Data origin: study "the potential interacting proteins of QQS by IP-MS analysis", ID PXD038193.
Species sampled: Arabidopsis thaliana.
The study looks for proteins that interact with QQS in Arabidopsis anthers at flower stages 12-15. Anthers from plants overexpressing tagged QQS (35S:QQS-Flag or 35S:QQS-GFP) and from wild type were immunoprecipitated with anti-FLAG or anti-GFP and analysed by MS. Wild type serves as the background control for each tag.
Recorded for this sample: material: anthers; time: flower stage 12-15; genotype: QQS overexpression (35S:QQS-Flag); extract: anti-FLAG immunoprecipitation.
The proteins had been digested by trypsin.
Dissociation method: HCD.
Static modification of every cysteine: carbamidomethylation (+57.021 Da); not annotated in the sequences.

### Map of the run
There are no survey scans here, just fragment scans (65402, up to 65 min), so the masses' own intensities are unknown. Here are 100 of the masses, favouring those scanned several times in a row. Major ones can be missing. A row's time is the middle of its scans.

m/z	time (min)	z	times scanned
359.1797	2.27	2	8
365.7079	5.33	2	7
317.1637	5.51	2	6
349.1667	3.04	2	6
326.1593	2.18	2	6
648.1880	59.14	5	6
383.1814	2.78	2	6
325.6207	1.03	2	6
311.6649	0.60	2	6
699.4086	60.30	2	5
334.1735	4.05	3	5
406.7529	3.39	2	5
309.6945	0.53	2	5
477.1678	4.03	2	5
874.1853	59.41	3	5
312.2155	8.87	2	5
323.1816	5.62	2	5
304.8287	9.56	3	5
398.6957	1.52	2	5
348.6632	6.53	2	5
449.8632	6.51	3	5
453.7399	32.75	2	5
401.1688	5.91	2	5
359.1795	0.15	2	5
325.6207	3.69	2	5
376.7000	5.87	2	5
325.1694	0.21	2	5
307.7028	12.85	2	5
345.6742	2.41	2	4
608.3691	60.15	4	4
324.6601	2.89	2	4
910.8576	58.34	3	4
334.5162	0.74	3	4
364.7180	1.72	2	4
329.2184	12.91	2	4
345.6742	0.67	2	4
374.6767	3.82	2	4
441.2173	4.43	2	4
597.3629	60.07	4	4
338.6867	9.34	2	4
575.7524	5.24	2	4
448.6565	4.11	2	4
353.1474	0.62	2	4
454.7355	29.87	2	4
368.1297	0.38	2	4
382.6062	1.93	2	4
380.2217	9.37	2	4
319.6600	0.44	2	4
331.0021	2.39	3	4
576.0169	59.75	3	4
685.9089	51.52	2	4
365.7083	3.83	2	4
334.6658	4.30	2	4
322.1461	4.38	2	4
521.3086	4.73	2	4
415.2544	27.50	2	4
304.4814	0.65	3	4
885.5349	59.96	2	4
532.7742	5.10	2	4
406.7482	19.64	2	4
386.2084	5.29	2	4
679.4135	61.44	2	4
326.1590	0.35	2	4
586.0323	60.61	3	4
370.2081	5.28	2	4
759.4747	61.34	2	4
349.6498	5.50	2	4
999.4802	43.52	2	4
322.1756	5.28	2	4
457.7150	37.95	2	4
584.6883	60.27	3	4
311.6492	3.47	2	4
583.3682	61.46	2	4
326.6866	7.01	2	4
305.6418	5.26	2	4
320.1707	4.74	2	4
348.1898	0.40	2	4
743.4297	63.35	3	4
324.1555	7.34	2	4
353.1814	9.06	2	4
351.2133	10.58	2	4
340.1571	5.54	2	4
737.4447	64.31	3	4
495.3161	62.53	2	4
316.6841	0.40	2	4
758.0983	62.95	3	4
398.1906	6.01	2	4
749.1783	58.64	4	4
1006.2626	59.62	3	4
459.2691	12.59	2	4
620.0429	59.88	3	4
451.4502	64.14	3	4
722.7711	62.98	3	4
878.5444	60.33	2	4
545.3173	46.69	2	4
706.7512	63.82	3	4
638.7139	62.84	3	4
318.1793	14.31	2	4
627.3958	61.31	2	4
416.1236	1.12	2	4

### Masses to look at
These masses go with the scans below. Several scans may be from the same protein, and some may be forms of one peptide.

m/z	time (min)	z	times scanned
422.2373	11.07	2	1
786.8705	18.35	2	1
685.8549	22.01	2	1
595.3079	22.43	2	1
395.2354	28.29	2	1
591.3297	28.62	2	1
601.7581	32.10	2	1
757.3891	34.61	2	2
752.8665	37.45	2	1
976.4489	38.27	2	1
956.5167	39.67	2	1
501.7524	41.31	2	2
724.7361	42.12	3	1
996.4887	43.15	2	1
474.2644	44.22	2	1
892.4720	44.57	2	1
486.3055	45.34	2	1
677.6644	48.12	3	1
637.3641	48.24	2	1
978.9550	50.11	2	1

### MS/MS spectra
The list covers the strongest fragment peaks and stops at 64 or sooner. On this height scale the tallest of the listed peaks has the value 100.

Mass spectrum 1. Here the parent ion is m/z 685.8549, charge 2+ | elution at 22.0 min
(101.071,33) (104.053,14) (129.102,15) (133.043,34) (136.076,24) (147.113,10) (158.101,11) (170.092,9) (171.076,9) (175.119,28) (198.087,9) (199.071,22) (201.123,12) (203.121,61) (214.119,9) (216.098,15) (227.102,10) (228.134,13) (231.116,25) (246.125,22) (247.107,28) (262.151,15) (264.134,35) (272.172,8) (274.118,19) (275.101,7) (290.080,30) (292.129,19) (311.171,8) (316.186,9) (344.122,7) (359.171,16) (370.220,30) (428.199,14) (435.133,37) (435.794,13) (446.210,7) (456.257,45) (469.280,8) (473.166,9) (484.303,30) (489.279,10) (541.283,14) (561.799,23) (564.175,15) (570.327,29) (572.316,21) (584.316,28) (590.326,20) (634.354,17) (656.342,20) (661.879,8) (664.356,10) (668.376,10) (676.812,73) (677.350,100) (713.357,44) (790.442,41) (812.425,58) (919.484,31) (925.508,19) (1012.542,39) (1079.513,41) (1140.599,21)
Best match: MVQSLVEQPSPR
Probability: 0.90
Interpreted peaks: 677.350 is precursor-NH3^2 | 203.121 is a(2) | 812.425 is y(7) | 456.257 is y(4) | 713.357 is y(6) | 1012.542 is y(9) | 101.071 is immonium Q | 584.316 is y(5) | 175.119 is y(1) | 231.116 is b(2) | 561.799 is y(10)-H2O^2 | 1140.599 is y(10) | 925.508 is y(8) | 359.171 is b(3) | 104.053 is immonium M | 428.199 is b(4)-H2O | 541.283 is b(5)-H2O | 272.172 is y(2) | 446.210 is b(4)

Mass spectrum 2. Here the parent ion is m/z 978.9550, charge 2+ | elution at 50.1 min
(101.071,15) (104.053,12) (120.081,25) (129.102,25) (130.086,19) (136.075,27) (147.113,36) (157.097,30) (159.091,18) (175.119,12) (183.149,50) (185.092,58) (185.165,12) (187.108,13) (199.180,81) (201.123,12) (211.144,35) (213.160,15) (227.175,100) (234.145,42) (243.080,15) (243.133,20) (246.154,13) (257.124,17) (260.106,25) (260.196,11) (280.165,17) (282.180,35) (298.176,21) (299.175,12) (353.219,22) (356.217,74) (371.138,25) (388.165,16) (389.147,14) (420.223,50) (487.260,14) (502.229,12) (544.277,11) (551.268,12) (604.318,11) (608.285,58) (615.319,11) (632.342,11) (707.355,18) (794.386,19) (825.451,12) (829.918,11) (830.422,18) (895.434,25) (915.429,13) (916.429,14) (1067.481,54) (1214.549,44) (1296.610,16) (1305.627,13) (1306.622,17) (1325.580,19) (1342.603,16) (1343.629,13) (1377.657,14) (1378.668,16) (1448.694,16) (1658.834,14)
Best match: LLEMQQFGDTSVGMWSK
Probability: 0.90
Interpreted peaks: 227.175 is b(2) | 199.180 is a(2) | 356.217 is b(3) | 608.285 is y(5) | 1067.481 is y(10) | 420.223 is y(3) | 1214.549 is y(11) | 234.145 is y(2) | 147.113 is y(1) | 157.097 is internal VG | 371.138 is internal EMQ-H2O | 129.102 is y(1)-H2O | 120.081 is immonium F | 895.434 is y(8) | 260.106 is internal MQ | 243.133 is internal LE | 1325.580 is y(12)-NH3 | 794.386 is y(7) | 130.086 is y(1)-NH3 | 159.091 is immonium W | 707.355 is y(6) | 257.124 is internal QQ | 1342.603 is y(12) | 388.165 is internal MQQ | 101.071 is immonium Q | 487.260 is b(4) | 389.147 is internal EMQ | 187.108 is internal SV | 104.053 is immonium M | 502.229 is internal LEMQ | 551.268 is y(4) | 615.319 is b(5)

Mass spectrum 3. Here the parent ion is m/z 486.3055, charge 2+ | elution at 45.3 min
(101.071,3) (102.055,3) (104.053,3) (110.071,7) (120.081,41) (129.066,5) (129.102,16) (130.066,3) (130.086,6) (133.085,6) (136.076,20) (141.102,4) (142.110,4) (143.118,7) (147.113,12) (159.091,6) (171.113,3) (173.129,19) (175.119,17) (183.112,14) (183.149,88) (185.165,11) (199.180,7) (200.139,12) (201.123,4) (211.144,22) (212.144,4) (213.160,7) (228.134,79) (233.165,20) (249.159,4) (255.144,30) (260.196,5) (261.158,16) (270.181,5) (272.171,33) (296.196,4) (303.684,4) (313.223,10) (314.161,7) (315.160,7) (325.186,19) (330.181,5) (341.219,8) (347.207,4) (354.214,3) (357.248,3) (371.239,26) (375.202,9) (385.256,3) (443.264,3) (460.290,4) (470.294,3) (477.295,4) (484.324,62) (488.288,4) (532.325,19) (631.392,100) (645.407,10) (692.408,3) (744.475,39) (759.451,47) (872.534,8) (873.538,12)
Best match: AGVLFIVPR
Probability: 0.99
Interpreted peaks: 631.392 is y(5) | 228.134 is b(3) | 484.324 is y(4) | 120.081 is immonium F | 744.475 is y(6) | 272.171 is y(2) | 255.144 is y(2)-NH3 | 371.239 is y(3) | 233.165 is internal LF-CO | 175.119 is y(1) | 261.158 is internal LF | 200.139 is a(3) | 185.165 is internal VL-CO | 313.223 is a(4) | 341.219 is b(4) | 213.160 is internal VL | 129.066 is b(2) | 270.181 is internal GVL | 460.290 is a(5) | 488.288 is b(5) | 477.295 is precursor-H2O^2 | 101.071 is a(2) | 354.214 is y(3)-NH3

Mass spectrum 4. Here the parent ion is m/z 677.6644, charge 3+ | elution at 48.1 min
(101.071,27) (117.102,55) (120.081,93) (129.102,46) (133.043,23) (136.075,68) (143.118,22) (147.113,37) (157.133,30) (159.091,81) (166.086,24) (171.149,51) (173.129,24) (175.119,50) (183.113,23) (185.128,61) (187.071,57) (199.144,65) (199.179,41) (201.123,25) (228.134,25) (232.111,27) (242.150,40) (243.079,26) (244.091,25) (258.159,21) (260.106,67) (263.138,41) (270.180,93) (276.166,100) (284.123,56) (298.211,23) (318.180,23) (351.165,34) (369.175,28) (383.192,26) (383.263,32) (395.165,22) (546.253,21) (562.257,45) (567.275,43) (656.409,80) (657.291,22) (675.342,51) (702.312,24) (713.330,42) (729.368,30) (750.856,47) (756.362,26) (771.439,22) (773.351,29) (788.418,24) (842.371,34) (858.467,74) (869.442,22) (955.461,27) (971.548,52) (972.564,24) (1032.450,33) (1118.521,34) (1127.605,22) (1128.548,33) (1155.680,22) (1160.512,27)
Best match: VCNSLALLQCVASHSDTR
Probability: 0.90
Interpreted peaks: 276.166 is y(2) | 260.106 is b(2) | 175.119 is y(1) | 1032.450 is y(9) | 729.368 is y(13)^2 | 773.351 is y(7) | 232.111 is a(2) | 1160.512 is y(10) | 101.071 is immonium Q | 702.312 is y(6) | 133.043 is immonium C(cam) | 258.159 is y(2)-H2O

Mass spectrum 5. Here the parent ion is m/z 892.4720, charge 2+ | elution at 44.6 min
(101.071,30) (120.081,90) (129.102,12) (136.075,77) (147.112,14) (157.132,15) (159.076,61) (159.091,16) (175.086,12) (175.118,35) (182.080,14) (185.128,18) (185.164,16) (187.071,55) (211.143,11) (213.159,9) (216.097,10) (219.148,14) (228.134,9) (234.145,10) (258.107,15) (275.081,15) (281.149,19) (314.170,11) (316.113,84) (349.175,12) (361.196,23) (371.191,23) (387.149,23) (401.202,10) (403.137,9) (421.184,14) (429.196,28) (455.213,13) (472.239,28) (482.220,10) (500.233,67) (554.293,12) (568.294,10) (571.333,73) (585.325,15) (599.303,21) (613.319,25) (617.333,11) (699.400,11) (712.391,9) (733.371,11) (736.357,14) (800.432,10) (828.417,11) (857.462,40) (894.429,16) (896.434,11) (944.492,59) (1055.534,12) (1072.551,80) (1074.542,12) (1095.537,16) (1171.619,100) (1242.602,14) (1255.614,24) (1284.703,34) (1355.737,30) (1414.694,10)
Best match: GEEIAIVQSGTQPIWR
Probability: 0.99
Interpreted peaks: 1171.619 is y(10) | 316.113 is b(3) | 1072.551 is y(9) | 571.333 is y(4) | 500.233 is b(5) | 159.076 is a(2) | 944.492 is y(8) | 187.071 is b(2) | 857.462 is y(7) | 175.118 is y(1) | 1284.703 is y(11) | 101.071 is immonium Q | 1355.737 is y(12) | 429.196 is b(4) | 472.239 is a(5) | 613.319 is b(6) | 361.196 is y(2) | 185.128 is internal IA | 185.164 is internal IV-CO | 159.091 is immonium W | 157.132 is internal IA-CO | 585.325 is a(6) | 314.170 is internal EIA | 211.143 is internal PI | 800.432 is y(6) | 401.202 is a(4) | 216.097 is internal QS | 482.220 is b(5)-H2O | 228.134 is internal VQ | 712.391 is b(7) | 213.159 is internal IV

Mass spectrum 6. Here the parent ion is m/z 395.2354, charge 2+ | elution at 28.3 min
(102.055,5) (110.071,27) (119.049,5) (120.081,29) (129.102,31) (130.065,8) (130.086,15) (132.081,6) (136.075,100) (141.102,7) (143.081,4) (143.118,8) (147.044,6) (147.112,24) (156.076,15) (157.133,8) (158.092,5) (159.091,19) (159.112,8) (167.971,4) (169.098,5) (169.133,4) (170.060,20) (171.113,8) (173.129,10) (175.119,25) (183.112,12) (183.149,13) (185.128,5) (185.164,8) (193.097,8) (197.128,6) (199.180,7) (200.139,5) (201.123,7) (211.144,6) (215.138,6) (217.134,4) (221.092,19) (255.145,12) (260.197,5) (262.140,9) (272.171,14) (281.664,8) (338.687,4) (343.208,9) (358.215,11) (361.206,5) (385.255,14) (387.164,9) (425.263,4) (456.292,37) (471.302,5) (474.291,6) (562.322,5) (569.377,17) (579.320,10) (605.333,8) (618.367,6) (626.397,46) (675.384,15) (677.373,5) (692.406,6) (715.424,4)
Best match: YGLALPR
Probability: 0.99
Interpreted peaks: 136.075 is immonium Y | 626.397 is y(6) | 456.292 is y(4) | 175.119 is y(1) | 221.092 is b(2) | 569.377 is y(5) | 272.171 is y(2) | 385.255 is y(3) | 255.145 is y(2)-NH3 | 193.097 is a(2) | 158.092 is y(1)-NH3
Probably mixed in: QVEIPFKPAR/3 at m/z 395.56, with 343.208 is y(3) | 471.302 is y(4) | 618.367 is y(5) | 715.424 is y(6)

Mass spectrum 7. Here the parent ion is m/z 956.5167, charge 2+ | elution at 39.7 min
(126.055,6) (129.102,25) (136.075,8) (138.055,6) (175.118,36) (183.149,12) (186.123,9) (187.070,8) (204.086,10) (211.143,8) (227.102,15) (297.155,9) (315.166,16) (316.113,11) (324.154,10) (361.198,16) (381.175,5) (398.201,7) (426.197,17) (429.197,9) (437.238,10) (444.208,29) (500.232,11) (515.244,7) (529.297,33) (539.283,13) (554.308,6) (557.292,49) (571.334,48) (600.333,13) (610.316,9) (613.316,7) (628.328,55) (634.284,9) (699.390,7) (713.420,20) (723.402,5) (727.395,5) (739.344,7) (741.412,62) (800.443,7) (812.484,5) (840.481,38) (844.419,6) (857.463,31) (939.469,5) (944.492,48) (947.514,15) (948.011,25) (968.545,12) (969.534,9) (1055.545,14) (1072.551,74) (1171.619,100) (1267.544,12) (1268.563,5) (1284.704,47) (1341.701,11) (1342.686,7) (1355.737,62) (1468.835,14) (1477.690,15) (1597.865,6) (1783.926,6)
Against scan 5, the neutral mass is about 128.09 Da heavier. Recurring here: scan 5's y(4), y(6), y(7), y(8), y(9), y(10), y(11) and y(12). Moved by the same mass: scan 5's b(2) to 315.166 (b(3) here), b(3) to 444.208 (b(4) here), b(4) to 557.292 (b(5) here), b(5) to 628.328 (b(6) here), b(6) to 741.412 (b(7) here).
Best match: KGEEIAIVQSGTQPIWR
Probability: 0.99
Interpreted peaks: 1171.619 is y(10) | 1072.551 is y(9) | 741.412 is b(7) | 1355.737 is y(12) | 628.328 is b(6) | 557.292 is b(5) | 571.334 is y(4) | 944.492 is y(8) | 1284.704 is y(11) | 840.481 is b(8) | 175.118 is y(1) | 529.297 is a(5) | 857.463 is y(7) | 444.208 is b(4) | 948.011 is precursor-NH3^2 | 713.420 is a(7) | 426.197 is b(4)-H2O | 315.166 is b(3) | 361.198 is y(2) | 947.514 is precursor-H2O^2 | 1468.835 is y(13) | 539.283 is b(5)-H2O | 600.333 is a(6) | 968.545 is b(9) | 183.149 is internal PI-CO | 316.113 is internal GEE | 1341.701 is b(13) | 610.316 is b(6)-H2O | 186.123 is b(2) | 429.197 is internal GEEI | 297.155 is b(3)-H2O | 211.143 is internal PI | 187.070 is internal GE | 699.390 is y(5) | 800.443 is y(6) | 554.308 is y(4)-NH3 | 1597.865 is y(14) | 1783.926 is y(16) | 723.402 is b(7)-H2O | 812.484 is a(8)

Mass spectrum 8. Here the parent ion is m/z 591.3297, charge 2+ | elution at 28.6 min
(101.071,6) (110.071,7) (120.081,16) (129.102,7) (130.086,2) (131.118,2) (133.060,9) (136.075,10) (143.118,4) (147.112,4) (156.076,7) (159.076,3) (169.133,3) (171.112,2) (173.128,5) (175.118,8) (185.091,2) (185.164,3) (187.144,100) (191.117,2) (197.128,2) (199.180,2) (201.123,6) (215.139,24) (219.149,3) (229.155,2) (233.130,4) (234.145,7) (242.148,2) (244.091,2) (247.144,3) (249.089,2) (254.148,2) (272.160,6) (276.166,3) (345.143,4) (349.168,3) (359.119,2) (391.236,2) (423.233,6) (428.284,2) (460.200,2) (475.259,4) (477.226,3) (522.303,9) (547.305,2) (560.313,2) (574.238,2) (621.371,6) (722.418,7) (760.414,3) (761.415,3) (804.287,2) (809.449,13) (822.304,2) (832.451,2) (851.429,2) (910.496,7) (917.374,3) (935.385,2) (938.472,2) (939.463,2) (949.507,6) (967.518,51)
Best match: TLGTSTVVFTR
Probability: 0.99
Interpreted peaks: 187.144 is a(2) | 967.518 is y(9) | 215.139 is b(2) | 120.081 is immonium F | 809.449 is y(7) | 522.303 is y(4) | 175.118 is y(1) | 722.418 is y(6) | 910.496 is y(8) | 272.160 is b(3) | 423.233 is y(3) | 621.371 is y(5) | 949.507 is y(9)-H2O | 201.123 is internal TV | 173.128 is internal TV-CO | 143.118 is internal LG-CO | 475.259 is y(9)-H2O^2 | 247.144 is internal VF | 159.076 is internal GT | 219.149 is internal VF-CO | 276.166 is y(2) | 171.112 is internal LG | 254.148 is b(3)-H2O | 197.128 is b(2)-H2O

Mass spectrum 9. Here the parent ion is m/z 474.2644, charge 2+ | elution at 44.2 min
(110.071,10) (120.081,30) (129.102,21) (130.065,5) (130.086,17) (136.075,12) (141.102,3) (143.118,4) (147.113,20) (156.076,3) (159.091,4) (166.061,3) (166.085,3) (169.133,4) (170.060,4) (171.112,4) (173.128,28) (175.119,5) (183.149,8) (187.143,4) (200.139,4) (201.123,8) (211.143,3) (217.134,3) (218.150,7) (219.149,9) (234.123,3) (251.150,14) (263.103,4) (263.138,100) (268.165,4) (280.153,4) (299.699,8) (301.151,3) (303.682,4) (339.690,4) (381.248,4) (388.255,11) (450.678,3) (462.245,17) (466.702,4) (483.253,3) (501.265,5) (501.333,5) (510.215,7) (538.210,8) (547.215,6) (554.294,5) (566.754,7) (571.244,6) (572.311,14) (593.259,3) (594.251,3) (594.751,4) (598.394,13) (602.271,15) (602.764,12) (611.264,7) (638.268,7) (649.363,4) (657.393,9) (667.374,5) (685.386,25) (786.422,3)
Best match: KGDSIALPF
Probability: 0.99
Interpreted peaks: 263.138 is y(2) | 120.081 is immonium F | 685.386 is b(7) | 572.311 is b(6) | 657.393 is a(7) | 501.265 is b(5) | 554.294 is b(6)-H2O | 667.374 is b(7)-H2O | 301.151 is b(3) | 166.085 is y(1) | 483.253 is b(5)-H2O

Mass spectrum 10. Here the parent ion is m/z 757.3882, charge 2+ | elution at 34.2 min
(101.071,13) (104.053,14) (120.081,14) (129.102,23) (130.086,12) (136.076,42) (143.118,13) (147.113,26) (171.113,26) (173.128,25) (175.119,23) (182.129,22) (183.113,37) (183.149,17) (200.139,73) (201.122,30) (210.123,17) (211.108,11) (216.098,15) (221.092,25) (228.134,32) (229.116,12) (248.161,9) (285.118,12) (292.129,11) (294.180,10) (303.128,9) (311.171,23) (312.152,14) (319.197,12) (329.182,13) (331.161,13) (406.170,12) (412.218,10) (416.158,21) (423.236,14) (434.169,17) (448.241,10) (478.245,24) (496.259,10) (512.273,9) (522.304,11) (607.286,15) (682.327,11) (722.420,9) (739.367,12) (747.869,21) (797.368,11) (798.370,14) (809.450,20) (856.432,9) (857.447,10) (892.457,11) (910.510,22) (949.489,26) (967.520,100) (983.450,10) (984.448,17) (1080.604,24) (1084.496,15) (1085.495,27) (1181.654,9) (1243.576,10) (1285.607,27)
Against scan 8, this peptide measures about 332.12 Da heavier. Shared peaks include scan 8's y(1), y(3), y(4), y(6), y(7) and y(9).
Best match: MSNTLGTSTVVFTR
Probability: 0.99
Interpreted peaks: 967.520 is y(9) | 1080.604 is y(10) | 311.171 is internal NTL-H2O | 175.119 is y(1) | 416.158 is b(4)-H2O | 809.450 is y(7) | 434.169 is b(4) | 120.081 is immonium F | 423.236 is y(3) | 104.053 is immonium M | 329.182 is internal NTL | 285.118 is internal SNT-H2O | 522.304 is y(4) | 1181.654 is y(11) | 303.128 is internal SNT | 722.420 is y(6)

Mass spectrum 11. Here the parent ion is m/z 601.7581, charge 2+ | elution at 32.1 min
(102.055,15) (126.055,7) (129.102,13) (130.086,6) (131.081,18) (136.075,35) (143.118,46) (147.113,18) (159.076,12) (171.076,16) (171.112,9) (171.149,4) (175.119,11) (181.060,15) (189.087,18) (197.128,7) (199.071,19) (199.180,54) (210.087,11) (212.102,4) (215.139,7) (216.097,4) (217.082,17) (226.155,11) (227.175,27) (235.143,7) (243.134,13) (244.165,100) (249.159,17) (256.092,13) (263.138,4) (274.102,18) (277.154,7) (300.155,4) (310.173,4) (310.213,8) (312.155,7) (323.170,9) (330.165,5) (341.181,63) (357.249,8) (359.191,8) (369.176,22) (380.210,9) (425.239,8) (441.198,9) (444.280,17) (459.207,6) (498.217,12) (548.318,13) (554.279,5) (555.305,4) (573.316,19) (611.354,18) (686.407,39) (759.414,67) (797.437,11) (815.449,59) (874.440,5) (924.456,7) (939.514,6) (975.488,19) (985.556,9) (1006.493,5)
Best match: SAEDMIDMYK
Probability: 0.90
Interpreted peaks: 136.075 is immonium Y | 147.113 is y(1) | 131.081 is a(2) | 102.055 is immonium E | 129.102 is y(1)-H2O | 159.076 is b(2) | 130.086 is y(1)-NH3 | 310.173 is y(2)
Probably mixed in: ESGIELESLPK/2 at m/z 601.32, with 217.082 is b(2) | 244.165 is y(2) | 274.102 is b(3) | 357.249 is y(3) | 444.280 is y(4) | 686.407 is y(6) | 815.449 is y(7) | 985.556 is y(9)

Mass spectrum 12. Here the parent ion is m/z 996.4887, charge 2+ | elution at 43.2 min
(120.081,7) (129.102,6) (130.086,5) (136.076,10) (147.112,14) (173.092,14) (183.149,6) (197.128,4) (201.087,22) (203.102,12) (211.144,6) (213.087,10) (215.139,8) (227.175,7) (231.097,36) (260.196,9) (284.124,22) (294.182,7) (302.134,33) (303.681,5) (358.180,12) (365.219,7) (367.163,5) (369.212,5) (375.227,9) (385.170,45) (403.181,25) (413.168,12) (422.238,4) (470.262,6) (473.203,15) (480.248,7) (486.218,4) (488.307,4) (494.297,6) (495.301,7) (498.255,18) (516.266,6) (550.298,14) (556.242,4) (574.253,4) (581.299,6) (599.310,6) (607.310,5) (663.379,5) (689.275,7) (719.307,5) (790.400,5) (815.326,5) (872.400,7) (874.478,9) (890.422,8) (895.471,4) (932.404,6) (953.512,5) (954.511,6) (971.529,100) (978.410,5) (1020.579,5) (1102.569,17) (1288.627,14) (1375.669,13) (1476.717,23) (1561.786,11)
Best match: TEATITSGEMPPNLGQAFK
Probability: 0.99
Interpreted peaks: 971.529 is y(9) | 385.170 is b(4)-H2O | 231.097 is b(2) | 302.134 is b(3) | 403.181 is b(4) | 1476.717 is y(14) | 284.124 is b(3)-H2O | 201.087 is internal EA | 498.255 is b(5)-H2O | 1102.569 is y(10) | 1288.627 is y(12) | 550.298 is y(5) | 173.092 is internal AT | 147.112 is y(1) | 1375.669 is y(13) | 203.102 is a(2) | 213.087 is b(2)-H2O | 874.478 is y(8) | 215.139 is internal TI | 365.219 is y(3) | 120.081 is immonium F | 294.182 is y(2) | 872.400 is b(9)-H2O | 954.511 is y(9)-NH3 | 129.102 is y(1)-H2O | 599.310 is b(6)-H2O | 581.299 is internal PNLGQA | 516.266 is b(5) | 607.310 is y(11)-H2O^2 | 663.379 is y(6) | 130.086 is y(1)-NH3 | 422.238 is internal PPNL | 197.128 is internal TI-H2O

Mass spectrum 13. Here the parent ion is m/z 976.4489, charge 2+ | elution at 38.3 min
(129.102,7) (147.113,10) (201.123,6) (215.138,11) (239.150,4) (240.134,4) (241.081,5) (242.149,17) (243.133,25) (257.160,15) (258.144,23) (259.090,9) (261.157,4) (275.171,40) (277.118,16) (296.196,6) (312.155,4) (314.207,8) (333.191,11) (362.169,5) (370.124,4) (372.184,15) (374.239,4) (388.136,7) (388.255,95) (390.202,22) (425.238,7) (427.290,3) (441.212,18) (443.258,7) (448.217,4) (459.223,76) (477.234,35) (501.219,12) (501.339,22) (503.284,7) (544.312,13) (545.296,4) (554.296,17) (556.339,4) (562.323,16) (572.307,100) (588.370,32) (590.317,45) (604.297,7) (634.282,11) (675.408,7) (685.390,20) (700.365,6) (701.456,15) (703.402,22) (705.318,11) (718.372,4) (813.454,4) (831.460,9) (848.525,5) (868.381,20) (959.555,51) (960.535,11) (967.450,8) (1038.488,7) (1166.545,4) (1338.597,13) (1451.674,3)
Best match: IEEELGDQAVYAGEDWK
Probability: 0.99
Interpreted peaks: 243.133 is b(2) | 868.381 is y(7) | 1338.597 is y(12) | 501.219 is b(4) | 705.318 is y(6) | 634.282 is y(5) | 333.191 is y(2) | 215.138 is a(2) | 147.113 is y(1) | 967.450 is y(8) | 129.102 is y(1)-H2O | 1038.488 is y(9) | 448.217 is y(3) | 1166.545 is y(10) | 1451.674 is y(13)

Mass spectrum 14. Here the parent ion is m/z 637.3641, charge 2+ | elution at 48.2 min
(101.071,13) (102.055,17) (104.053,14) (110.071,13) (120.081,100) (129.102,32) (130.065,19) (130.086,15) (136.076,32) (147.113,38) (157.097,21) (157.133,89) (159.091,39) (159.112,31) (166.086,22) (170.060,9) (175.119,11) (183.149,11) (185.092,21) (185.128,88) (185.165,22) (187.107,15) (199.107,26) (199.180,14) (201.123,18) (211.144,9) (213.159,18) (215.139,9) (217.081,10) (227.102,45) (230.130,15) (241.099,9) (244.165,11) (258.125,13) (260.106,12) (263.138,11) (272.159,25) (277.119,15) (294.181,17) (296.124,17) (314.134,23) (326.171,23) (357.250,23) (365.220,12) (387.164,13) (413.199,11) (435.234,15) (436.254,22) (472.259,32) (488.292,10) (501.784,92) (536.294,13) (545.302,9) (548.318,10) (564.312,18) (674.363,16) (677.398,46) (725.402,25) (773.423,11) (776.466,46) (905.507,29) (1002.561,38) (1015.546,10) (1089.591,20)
Best match: ALSPEVLQAAFK
Probability: 0.99
Interpreted peaks: 120.081 is immonium F | 501.784 is y(9)^2 | 157.133 is a(2) | 185.128 is b(2) | 776.466 is y(7) | 677.398 is y(6) | 227.102 is internal PE | 1002.561 is y(9) | 147.113 is y(1) | 129.102 is y(1)-H2O | 905.507 is y(8) | 199.107 is internal PE-CO | 272.159 is b(3) | 326.171 is internal PEV | 314.134 is internal SPE | 185.165 is internal VL-CO | 436.254 is y(4) | 157.097 is internal SP-CO | 185.092 is internal SP | 1089.591 is y(10) | 564.312 is y(5) | 201.123 is internal LS | 213.159 is internal VL | 296.124 is internal SPE-H2O | 294.181 is y(2) | 102.055 is immonium E | 130.086 is y(1)-NH3 | 101.071 is immonium Q | 536.294 is y(10)-H2O^2 | 365.220 is y(3) | 244.165 is a(3) | 413.199 is internal SPEV | 545.302 is y(10)^2

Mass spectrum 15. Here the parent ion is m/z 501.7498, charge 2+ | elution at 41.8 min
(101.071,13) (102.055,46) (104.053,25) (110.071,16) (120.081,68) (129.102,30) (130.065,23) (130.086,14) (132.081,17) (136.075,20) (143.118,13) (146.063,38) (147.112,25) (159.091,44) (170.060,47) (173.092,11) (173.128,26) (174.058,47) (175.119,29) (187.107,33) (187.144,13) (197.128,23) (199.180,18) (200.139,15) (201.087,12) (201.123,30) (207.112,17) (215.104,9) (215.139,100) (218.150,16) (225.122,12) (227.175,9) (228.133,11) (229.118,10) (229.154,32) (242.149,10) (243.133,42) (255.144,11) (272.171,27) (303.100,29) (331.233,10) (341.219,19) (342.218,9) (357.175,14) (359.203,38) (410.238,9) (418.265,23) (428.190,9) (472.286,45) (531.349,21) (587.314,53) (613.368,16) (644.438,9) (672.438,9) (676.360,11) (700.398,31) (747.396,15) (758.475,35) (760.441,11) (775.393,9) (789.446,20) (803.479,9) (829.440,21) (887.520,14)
Best match: [Acetyl]-MELDLSPR
Probability: 0.99
Interpreted peaks: 587.314 is y(5) | 174.058 is b(1) | 102.055 is immonium E | 472.286 is y(4) | 146.063 is a(1) | 359.203 is y(3) | 700.398 is y(6) | 175.119 is y(1) | 303.100 is b(2) | 272.171 is y(2) | 104.053 is immonium M | 829.440 is y(7) | 228.133 is y(4)-NH3^2 | 255.144 is y(2)-NH3
Probably mixed in: LENLLSLAK/2 at m/z 500.81, with 147.112 is y(1) | 218.150 is y(2) | 243.133 is b(2) | 331.233 is y(3) | 357.175 is b(3) | 418.265 is y(4) | 531.349 is y(5) | 644.438 is y(6) | 758.475 is y(7) | 887.520 is y(8)

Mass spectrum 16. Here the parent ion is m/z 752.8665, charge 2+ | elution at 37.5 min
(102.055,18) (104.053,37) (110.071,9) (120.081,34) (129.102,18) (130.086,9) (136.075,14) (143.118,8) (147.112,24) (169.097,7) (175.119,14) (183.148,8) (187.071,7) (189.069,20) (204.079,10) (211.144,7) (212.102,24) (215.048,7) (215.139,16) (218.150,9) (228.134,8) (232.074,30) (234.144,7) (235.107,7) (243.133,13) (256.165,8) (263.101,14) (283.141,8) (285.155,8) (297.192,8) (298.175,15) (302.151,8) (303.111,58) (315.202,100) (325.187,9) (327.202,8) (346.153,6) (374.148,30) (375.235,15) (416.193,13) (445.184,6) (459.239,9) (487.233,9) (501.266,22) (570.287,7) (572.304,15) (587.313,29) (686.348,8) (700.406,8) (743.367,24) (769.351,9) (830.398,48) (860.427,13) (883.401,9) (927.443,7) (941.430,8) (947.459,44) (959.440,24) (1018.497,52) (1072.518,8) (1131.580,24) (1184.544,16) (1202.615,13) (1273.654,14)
Best match: ACAALASCLPDSLR
Probability: 0.99
Interpreted peaks: 303.111 is b(3) | 1018.497 is y(9) | 947.459 is y(8) | 374.148 is b(4) | 232.074 is b(2) | 587.313 is y(5) | 1131.580 is y(10) | 375.235 is y(3) | 1273.654 is y(12) | 175.119 is y(1) | 416.193 is internal CAAL | 860.427 is y(7) | 1202.615 is y(11) | 204.079 is a(2) | 459.239 is a(5) | 487.233 is b(5) | 327.202 is internal AALA | 256.165 is internal AAL | 570.287 is y(5)-NH3 | 346.153 is a(4)

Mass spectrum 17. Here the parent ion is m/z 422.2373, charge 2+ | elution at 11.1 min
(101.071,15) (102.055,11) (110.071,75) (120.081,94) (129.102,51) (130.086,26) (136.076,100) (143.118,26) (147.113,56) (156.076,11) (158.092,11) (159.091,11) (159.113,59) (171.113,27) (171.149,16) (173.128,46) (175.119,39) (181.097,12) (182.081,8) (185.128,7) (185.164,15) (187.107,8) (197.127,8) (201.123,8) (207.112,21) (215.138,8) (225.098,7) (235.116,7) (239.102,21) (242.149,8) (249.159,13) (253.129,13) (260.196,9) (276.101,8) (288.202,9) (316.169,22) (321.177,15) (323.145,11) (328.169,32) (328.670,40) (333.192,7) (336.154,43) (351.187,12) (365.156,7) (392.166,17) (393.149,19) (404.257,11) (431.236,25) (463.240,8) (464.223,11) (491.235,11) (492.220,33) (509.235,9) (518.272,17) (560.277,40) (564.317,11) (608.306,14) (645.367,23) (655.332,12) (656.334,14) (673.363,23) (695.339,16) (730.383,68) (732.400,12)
Best match: LGLEQQR
Probability: 0.98
Interpreted peaks: 730.383 is y(6) | 560.277 is y(4) | 328.670 is y(5)-NH3^2 | 175.119 is y(1) | 171.113 is b(2) | 143.118 is a(2) | 431.236 is y(3) | 673.363 is y(5) | 101.071 is immonium Q | 656.334 is y(5)-NH3 | 158.092 is y(1)-NH3 | 102.055 is immonium E

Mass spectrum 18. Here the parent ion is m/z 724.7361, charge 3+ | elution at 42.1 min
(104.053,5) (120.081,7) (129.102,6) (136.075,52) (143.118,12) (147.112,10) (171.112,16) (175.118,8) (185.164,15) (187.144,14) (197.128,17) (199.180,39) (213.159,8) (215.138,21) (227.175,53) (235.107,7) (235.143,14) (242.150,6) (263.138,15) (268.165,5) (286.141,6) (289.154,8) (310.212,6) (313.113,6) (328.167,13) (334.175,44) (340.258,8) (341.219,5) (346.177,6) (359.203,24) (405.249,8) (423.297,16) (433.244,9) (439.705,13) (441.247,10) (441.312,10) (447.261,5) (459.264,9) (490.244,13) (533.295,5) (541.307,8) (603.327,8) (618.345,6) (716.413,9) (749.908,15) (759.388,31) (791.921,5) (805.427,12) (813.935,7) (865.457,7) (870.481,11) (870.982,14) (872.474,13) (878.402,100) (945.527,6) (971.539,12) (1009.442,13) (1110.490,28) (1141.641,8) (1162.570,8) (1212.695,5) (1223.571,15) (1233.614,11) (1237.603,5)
Best match: VAYVLQGAGTAGIVLPEKEEK
Probability: 0.99
Interpreted peaks: 136.075 is immonium Y | 334.175 is b(3) | 759.388 is y(6) | 171.112 is b(2) | 423.297 is internal IVLP | 749.908 is y(15)^2 | 870.982 is y(17)^2 isotope | 872.474 is y(7) | 971.539 is y(8) | 805.427 is y(16)-NH3^2 | 143.118 is a(2) | 870.481 is y(17)^2 | 147.112 is y(1) | 433.244 is b(4) | 1141.641 is y(10) | 405.249 is a(4) | 813.935 is y(16)^2 | 129.102 is y(1)-H2O | 242.150 is internal AGI | 310.212 is internal VLP | 533.295 is y(4) | 447.261 is internal AYVL | 1212.695 is y(11) | 341.219 is internal VLQ
Probably mixed in: LIITMPASMSTER/2 at m/z 725.37, with 175.118 is y(1) | 227.175 is b(2) | 340.258 is b(3) | 878.402 is y(8) | 1009.442 is y(9) | 1110.490 is y(10) | 1223.571 is y(11)

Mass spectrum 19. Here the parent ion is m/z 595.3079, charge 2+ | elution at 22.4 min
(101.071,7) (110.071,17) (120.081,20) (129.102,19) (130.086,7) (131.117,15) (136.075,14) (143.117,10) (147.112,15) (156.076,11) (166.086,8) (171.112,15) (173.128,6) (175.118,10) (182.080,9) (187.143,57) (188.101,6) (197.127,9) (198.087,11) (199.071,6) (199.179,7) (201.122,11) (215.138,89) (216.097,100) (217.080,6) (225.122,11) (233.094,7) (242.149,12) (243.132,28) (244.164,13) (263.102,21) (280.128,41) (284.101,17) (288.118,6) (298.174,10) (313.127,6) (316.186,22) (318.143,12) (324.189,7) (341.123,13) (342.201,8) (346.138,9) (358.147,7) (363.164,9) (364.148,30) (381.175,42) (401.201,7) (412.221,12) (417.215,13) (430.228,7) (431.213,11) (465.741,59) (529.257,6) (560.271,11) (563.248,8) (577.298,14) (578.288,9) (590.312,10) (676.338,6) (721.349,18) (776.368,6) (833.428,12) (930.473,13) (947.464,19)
Best match: ISEALIGM[Oxidation]DPK
Probability: 0.90
Interpreted peaks: 129.102 is y(1)-H2O | 147.112 is y(1) | 244.164 is y(2) | 201.122 is b(2) | 563.248 is y(5) | 130.086 is y(1)-NH3 | 401.201 is b(4) | 676.338 is y(6) | 173.128 is a(2)

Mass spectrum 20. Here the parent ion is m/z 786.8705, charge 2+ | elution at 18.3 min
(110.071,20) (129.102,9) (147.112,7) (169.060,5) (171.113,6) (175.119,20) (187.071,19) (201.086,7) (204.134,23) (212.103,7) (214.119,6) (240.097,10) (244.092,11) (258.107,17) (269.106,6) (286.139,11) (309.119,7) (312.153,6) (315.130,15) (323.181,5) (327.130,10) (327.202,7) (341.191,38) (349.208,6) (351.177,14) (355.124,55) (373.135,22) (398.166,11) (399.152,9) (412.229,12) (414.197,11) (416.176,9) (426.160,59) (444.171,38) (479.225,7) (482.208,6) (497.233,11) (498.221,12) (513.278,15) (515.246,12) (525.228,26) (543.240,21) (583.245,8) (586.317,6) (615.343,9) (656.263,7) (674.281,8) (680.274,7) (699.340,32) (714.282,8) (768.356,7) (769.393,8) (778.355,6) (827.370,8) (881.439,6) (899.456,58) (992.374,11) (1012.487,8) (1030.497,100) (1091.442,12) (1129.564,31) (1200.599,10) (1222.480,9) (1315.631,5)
Best match: EGADAVMLSGETAHGK
Probability: 0.99
Interpreted peaks: 1030.497 is y(10) | 426.160 is b(5)-H2O | 899.456 is y(9) | 355.124 is b(4)-H2O | 444.171 is b(5) | 341.191 is y(3) | 699.340 is y(7) | 1129.564 is y(11) | 525.228 is b(6)-H2O | 204.134 is y(2) | 373.135 is b(4) | 543.240 is b(6) | 110.071 is immonium H | 187.071 is b(2) | 258.107 is b(3) | 315.130 is internal GADA | 513.278 is y(5) | 412.229 is y(4) | 515.246 is a(6) | 244.092 is internal GAD | 286.139 is internal DAV | 1200.599 is y(12) | 240.097 is b(3)-H2O | 129.102 is y(1)-H2O | 416.176 is a(5) | 674.281 is b(7) | 1012.487 is y(10)-H2O | 656.263 is b(7)-H2O | 147.112 is y(1) | 768.356 is y(8)-H2O | 171.113 is internal AV | 778.355 is precursor-NH3^2 | 881.439 is y(9)-H2O | 323.181 is y(3)-H2O | 1315.631 is y(13) | 169.060 is b(2)-H2O

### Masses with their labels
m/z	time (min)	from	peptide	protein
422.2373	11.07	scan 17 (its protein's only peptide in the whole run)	LGLEQQR	Uncharacterized protein At2g41950/T6D20.6 (Q84WX6) (rests on one peptide)
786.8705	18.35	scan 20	EGADAVMLSGETAHGK	PKP2
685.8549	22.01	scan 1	MVQSLVEQPSPR	Cell differentiation protein RCD1 homolog (A0A384KHS9)
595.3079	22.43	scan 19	ISEALIGM[Oxidation]DPK	ENO3
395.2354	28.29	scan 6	YGLALPR	Cupin type-1 domain-containing protein (A0A178VNT7)
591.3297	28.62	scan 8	TLGTSTVVFTR	PKP2
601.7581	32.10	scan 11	SAEDMIDMYK	ENO3
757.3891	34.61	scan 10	MSNTLGTSTVVFTR	PKP2
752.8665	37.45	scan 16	ACAALASCLPDSLR	Cell differentiation protein RCD1 homolog (A0A384KHS9)
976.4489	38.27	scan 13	IEEELGDQAVYAGEDWK	ENO3
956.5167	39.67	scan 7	KGEEIAIVQSGTQPIWR	PKP2
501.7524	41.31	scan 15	[Acetyl]-MELDLSPR	Cupin type-1 domain-containing protein (A0A178VNT7)
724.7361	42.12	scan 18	VAYVLQGAGTAGIVLPEKEEK	Cupin type-1 domain-containing protein (A0A178VNT7)
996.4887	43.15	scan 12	TEATITSGEMPPNLGQAFK	PKP2
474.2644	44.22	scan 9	KGDSIALPF	Cupin type-1 domain-containing protein (A0A178VNT7)
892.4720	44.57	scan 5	GEEIAIVQSGTQPIWR	PKP2
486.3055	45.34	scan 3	AGVLFIVPR	Cupin type-1 domain-containing protein (A0A178VNT7)
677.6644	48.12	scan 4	VCNSLALLQCVASHSDTR	Cell differentiation protein RCD1 homolog (A0A384KHS9)
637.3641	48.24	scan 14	ALSPEVLQAAFK	Cupin type-1 domain-containing protein (A0A178VNT7)
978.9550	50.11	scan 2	LLEMQQFGDTSVGMWSK	PKP2

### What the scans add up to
- Scans 1, 4 and 16: 3 peptides of Cell differentiation protein RCD1 homolog (At3g20800, A0A384KHS9). These scans cover residues 106-123, 232-243 and 261-274 of its 316 residues.
- Scans 2, 5, 7, 8, 10, 12 and 20: 7 peptides of Plastidial pyruvate kinase 2 (PKP2, Q9FLW9). These scans cover residues 89-105, 409-424, 440-458, 472-485 and 551-567 of its 579 residues.
- Scans 3, 6, 9, 14, 15 and 18: 6 peptides of Cupin type-1 domain-containing protein (At2g28680, A0A178VNT7). These scans cover residues 1-8, 47-53, 60-80, 86-94, 275-283 and 321-332 of its 356 residues.
- Scans 11, 13 and 19: 3 peptides of Cytosolic enolase 3 (ENO3, Q9ZW34). These scans cover residues 117-127, 315-324 and 456-472 of its 475 residues.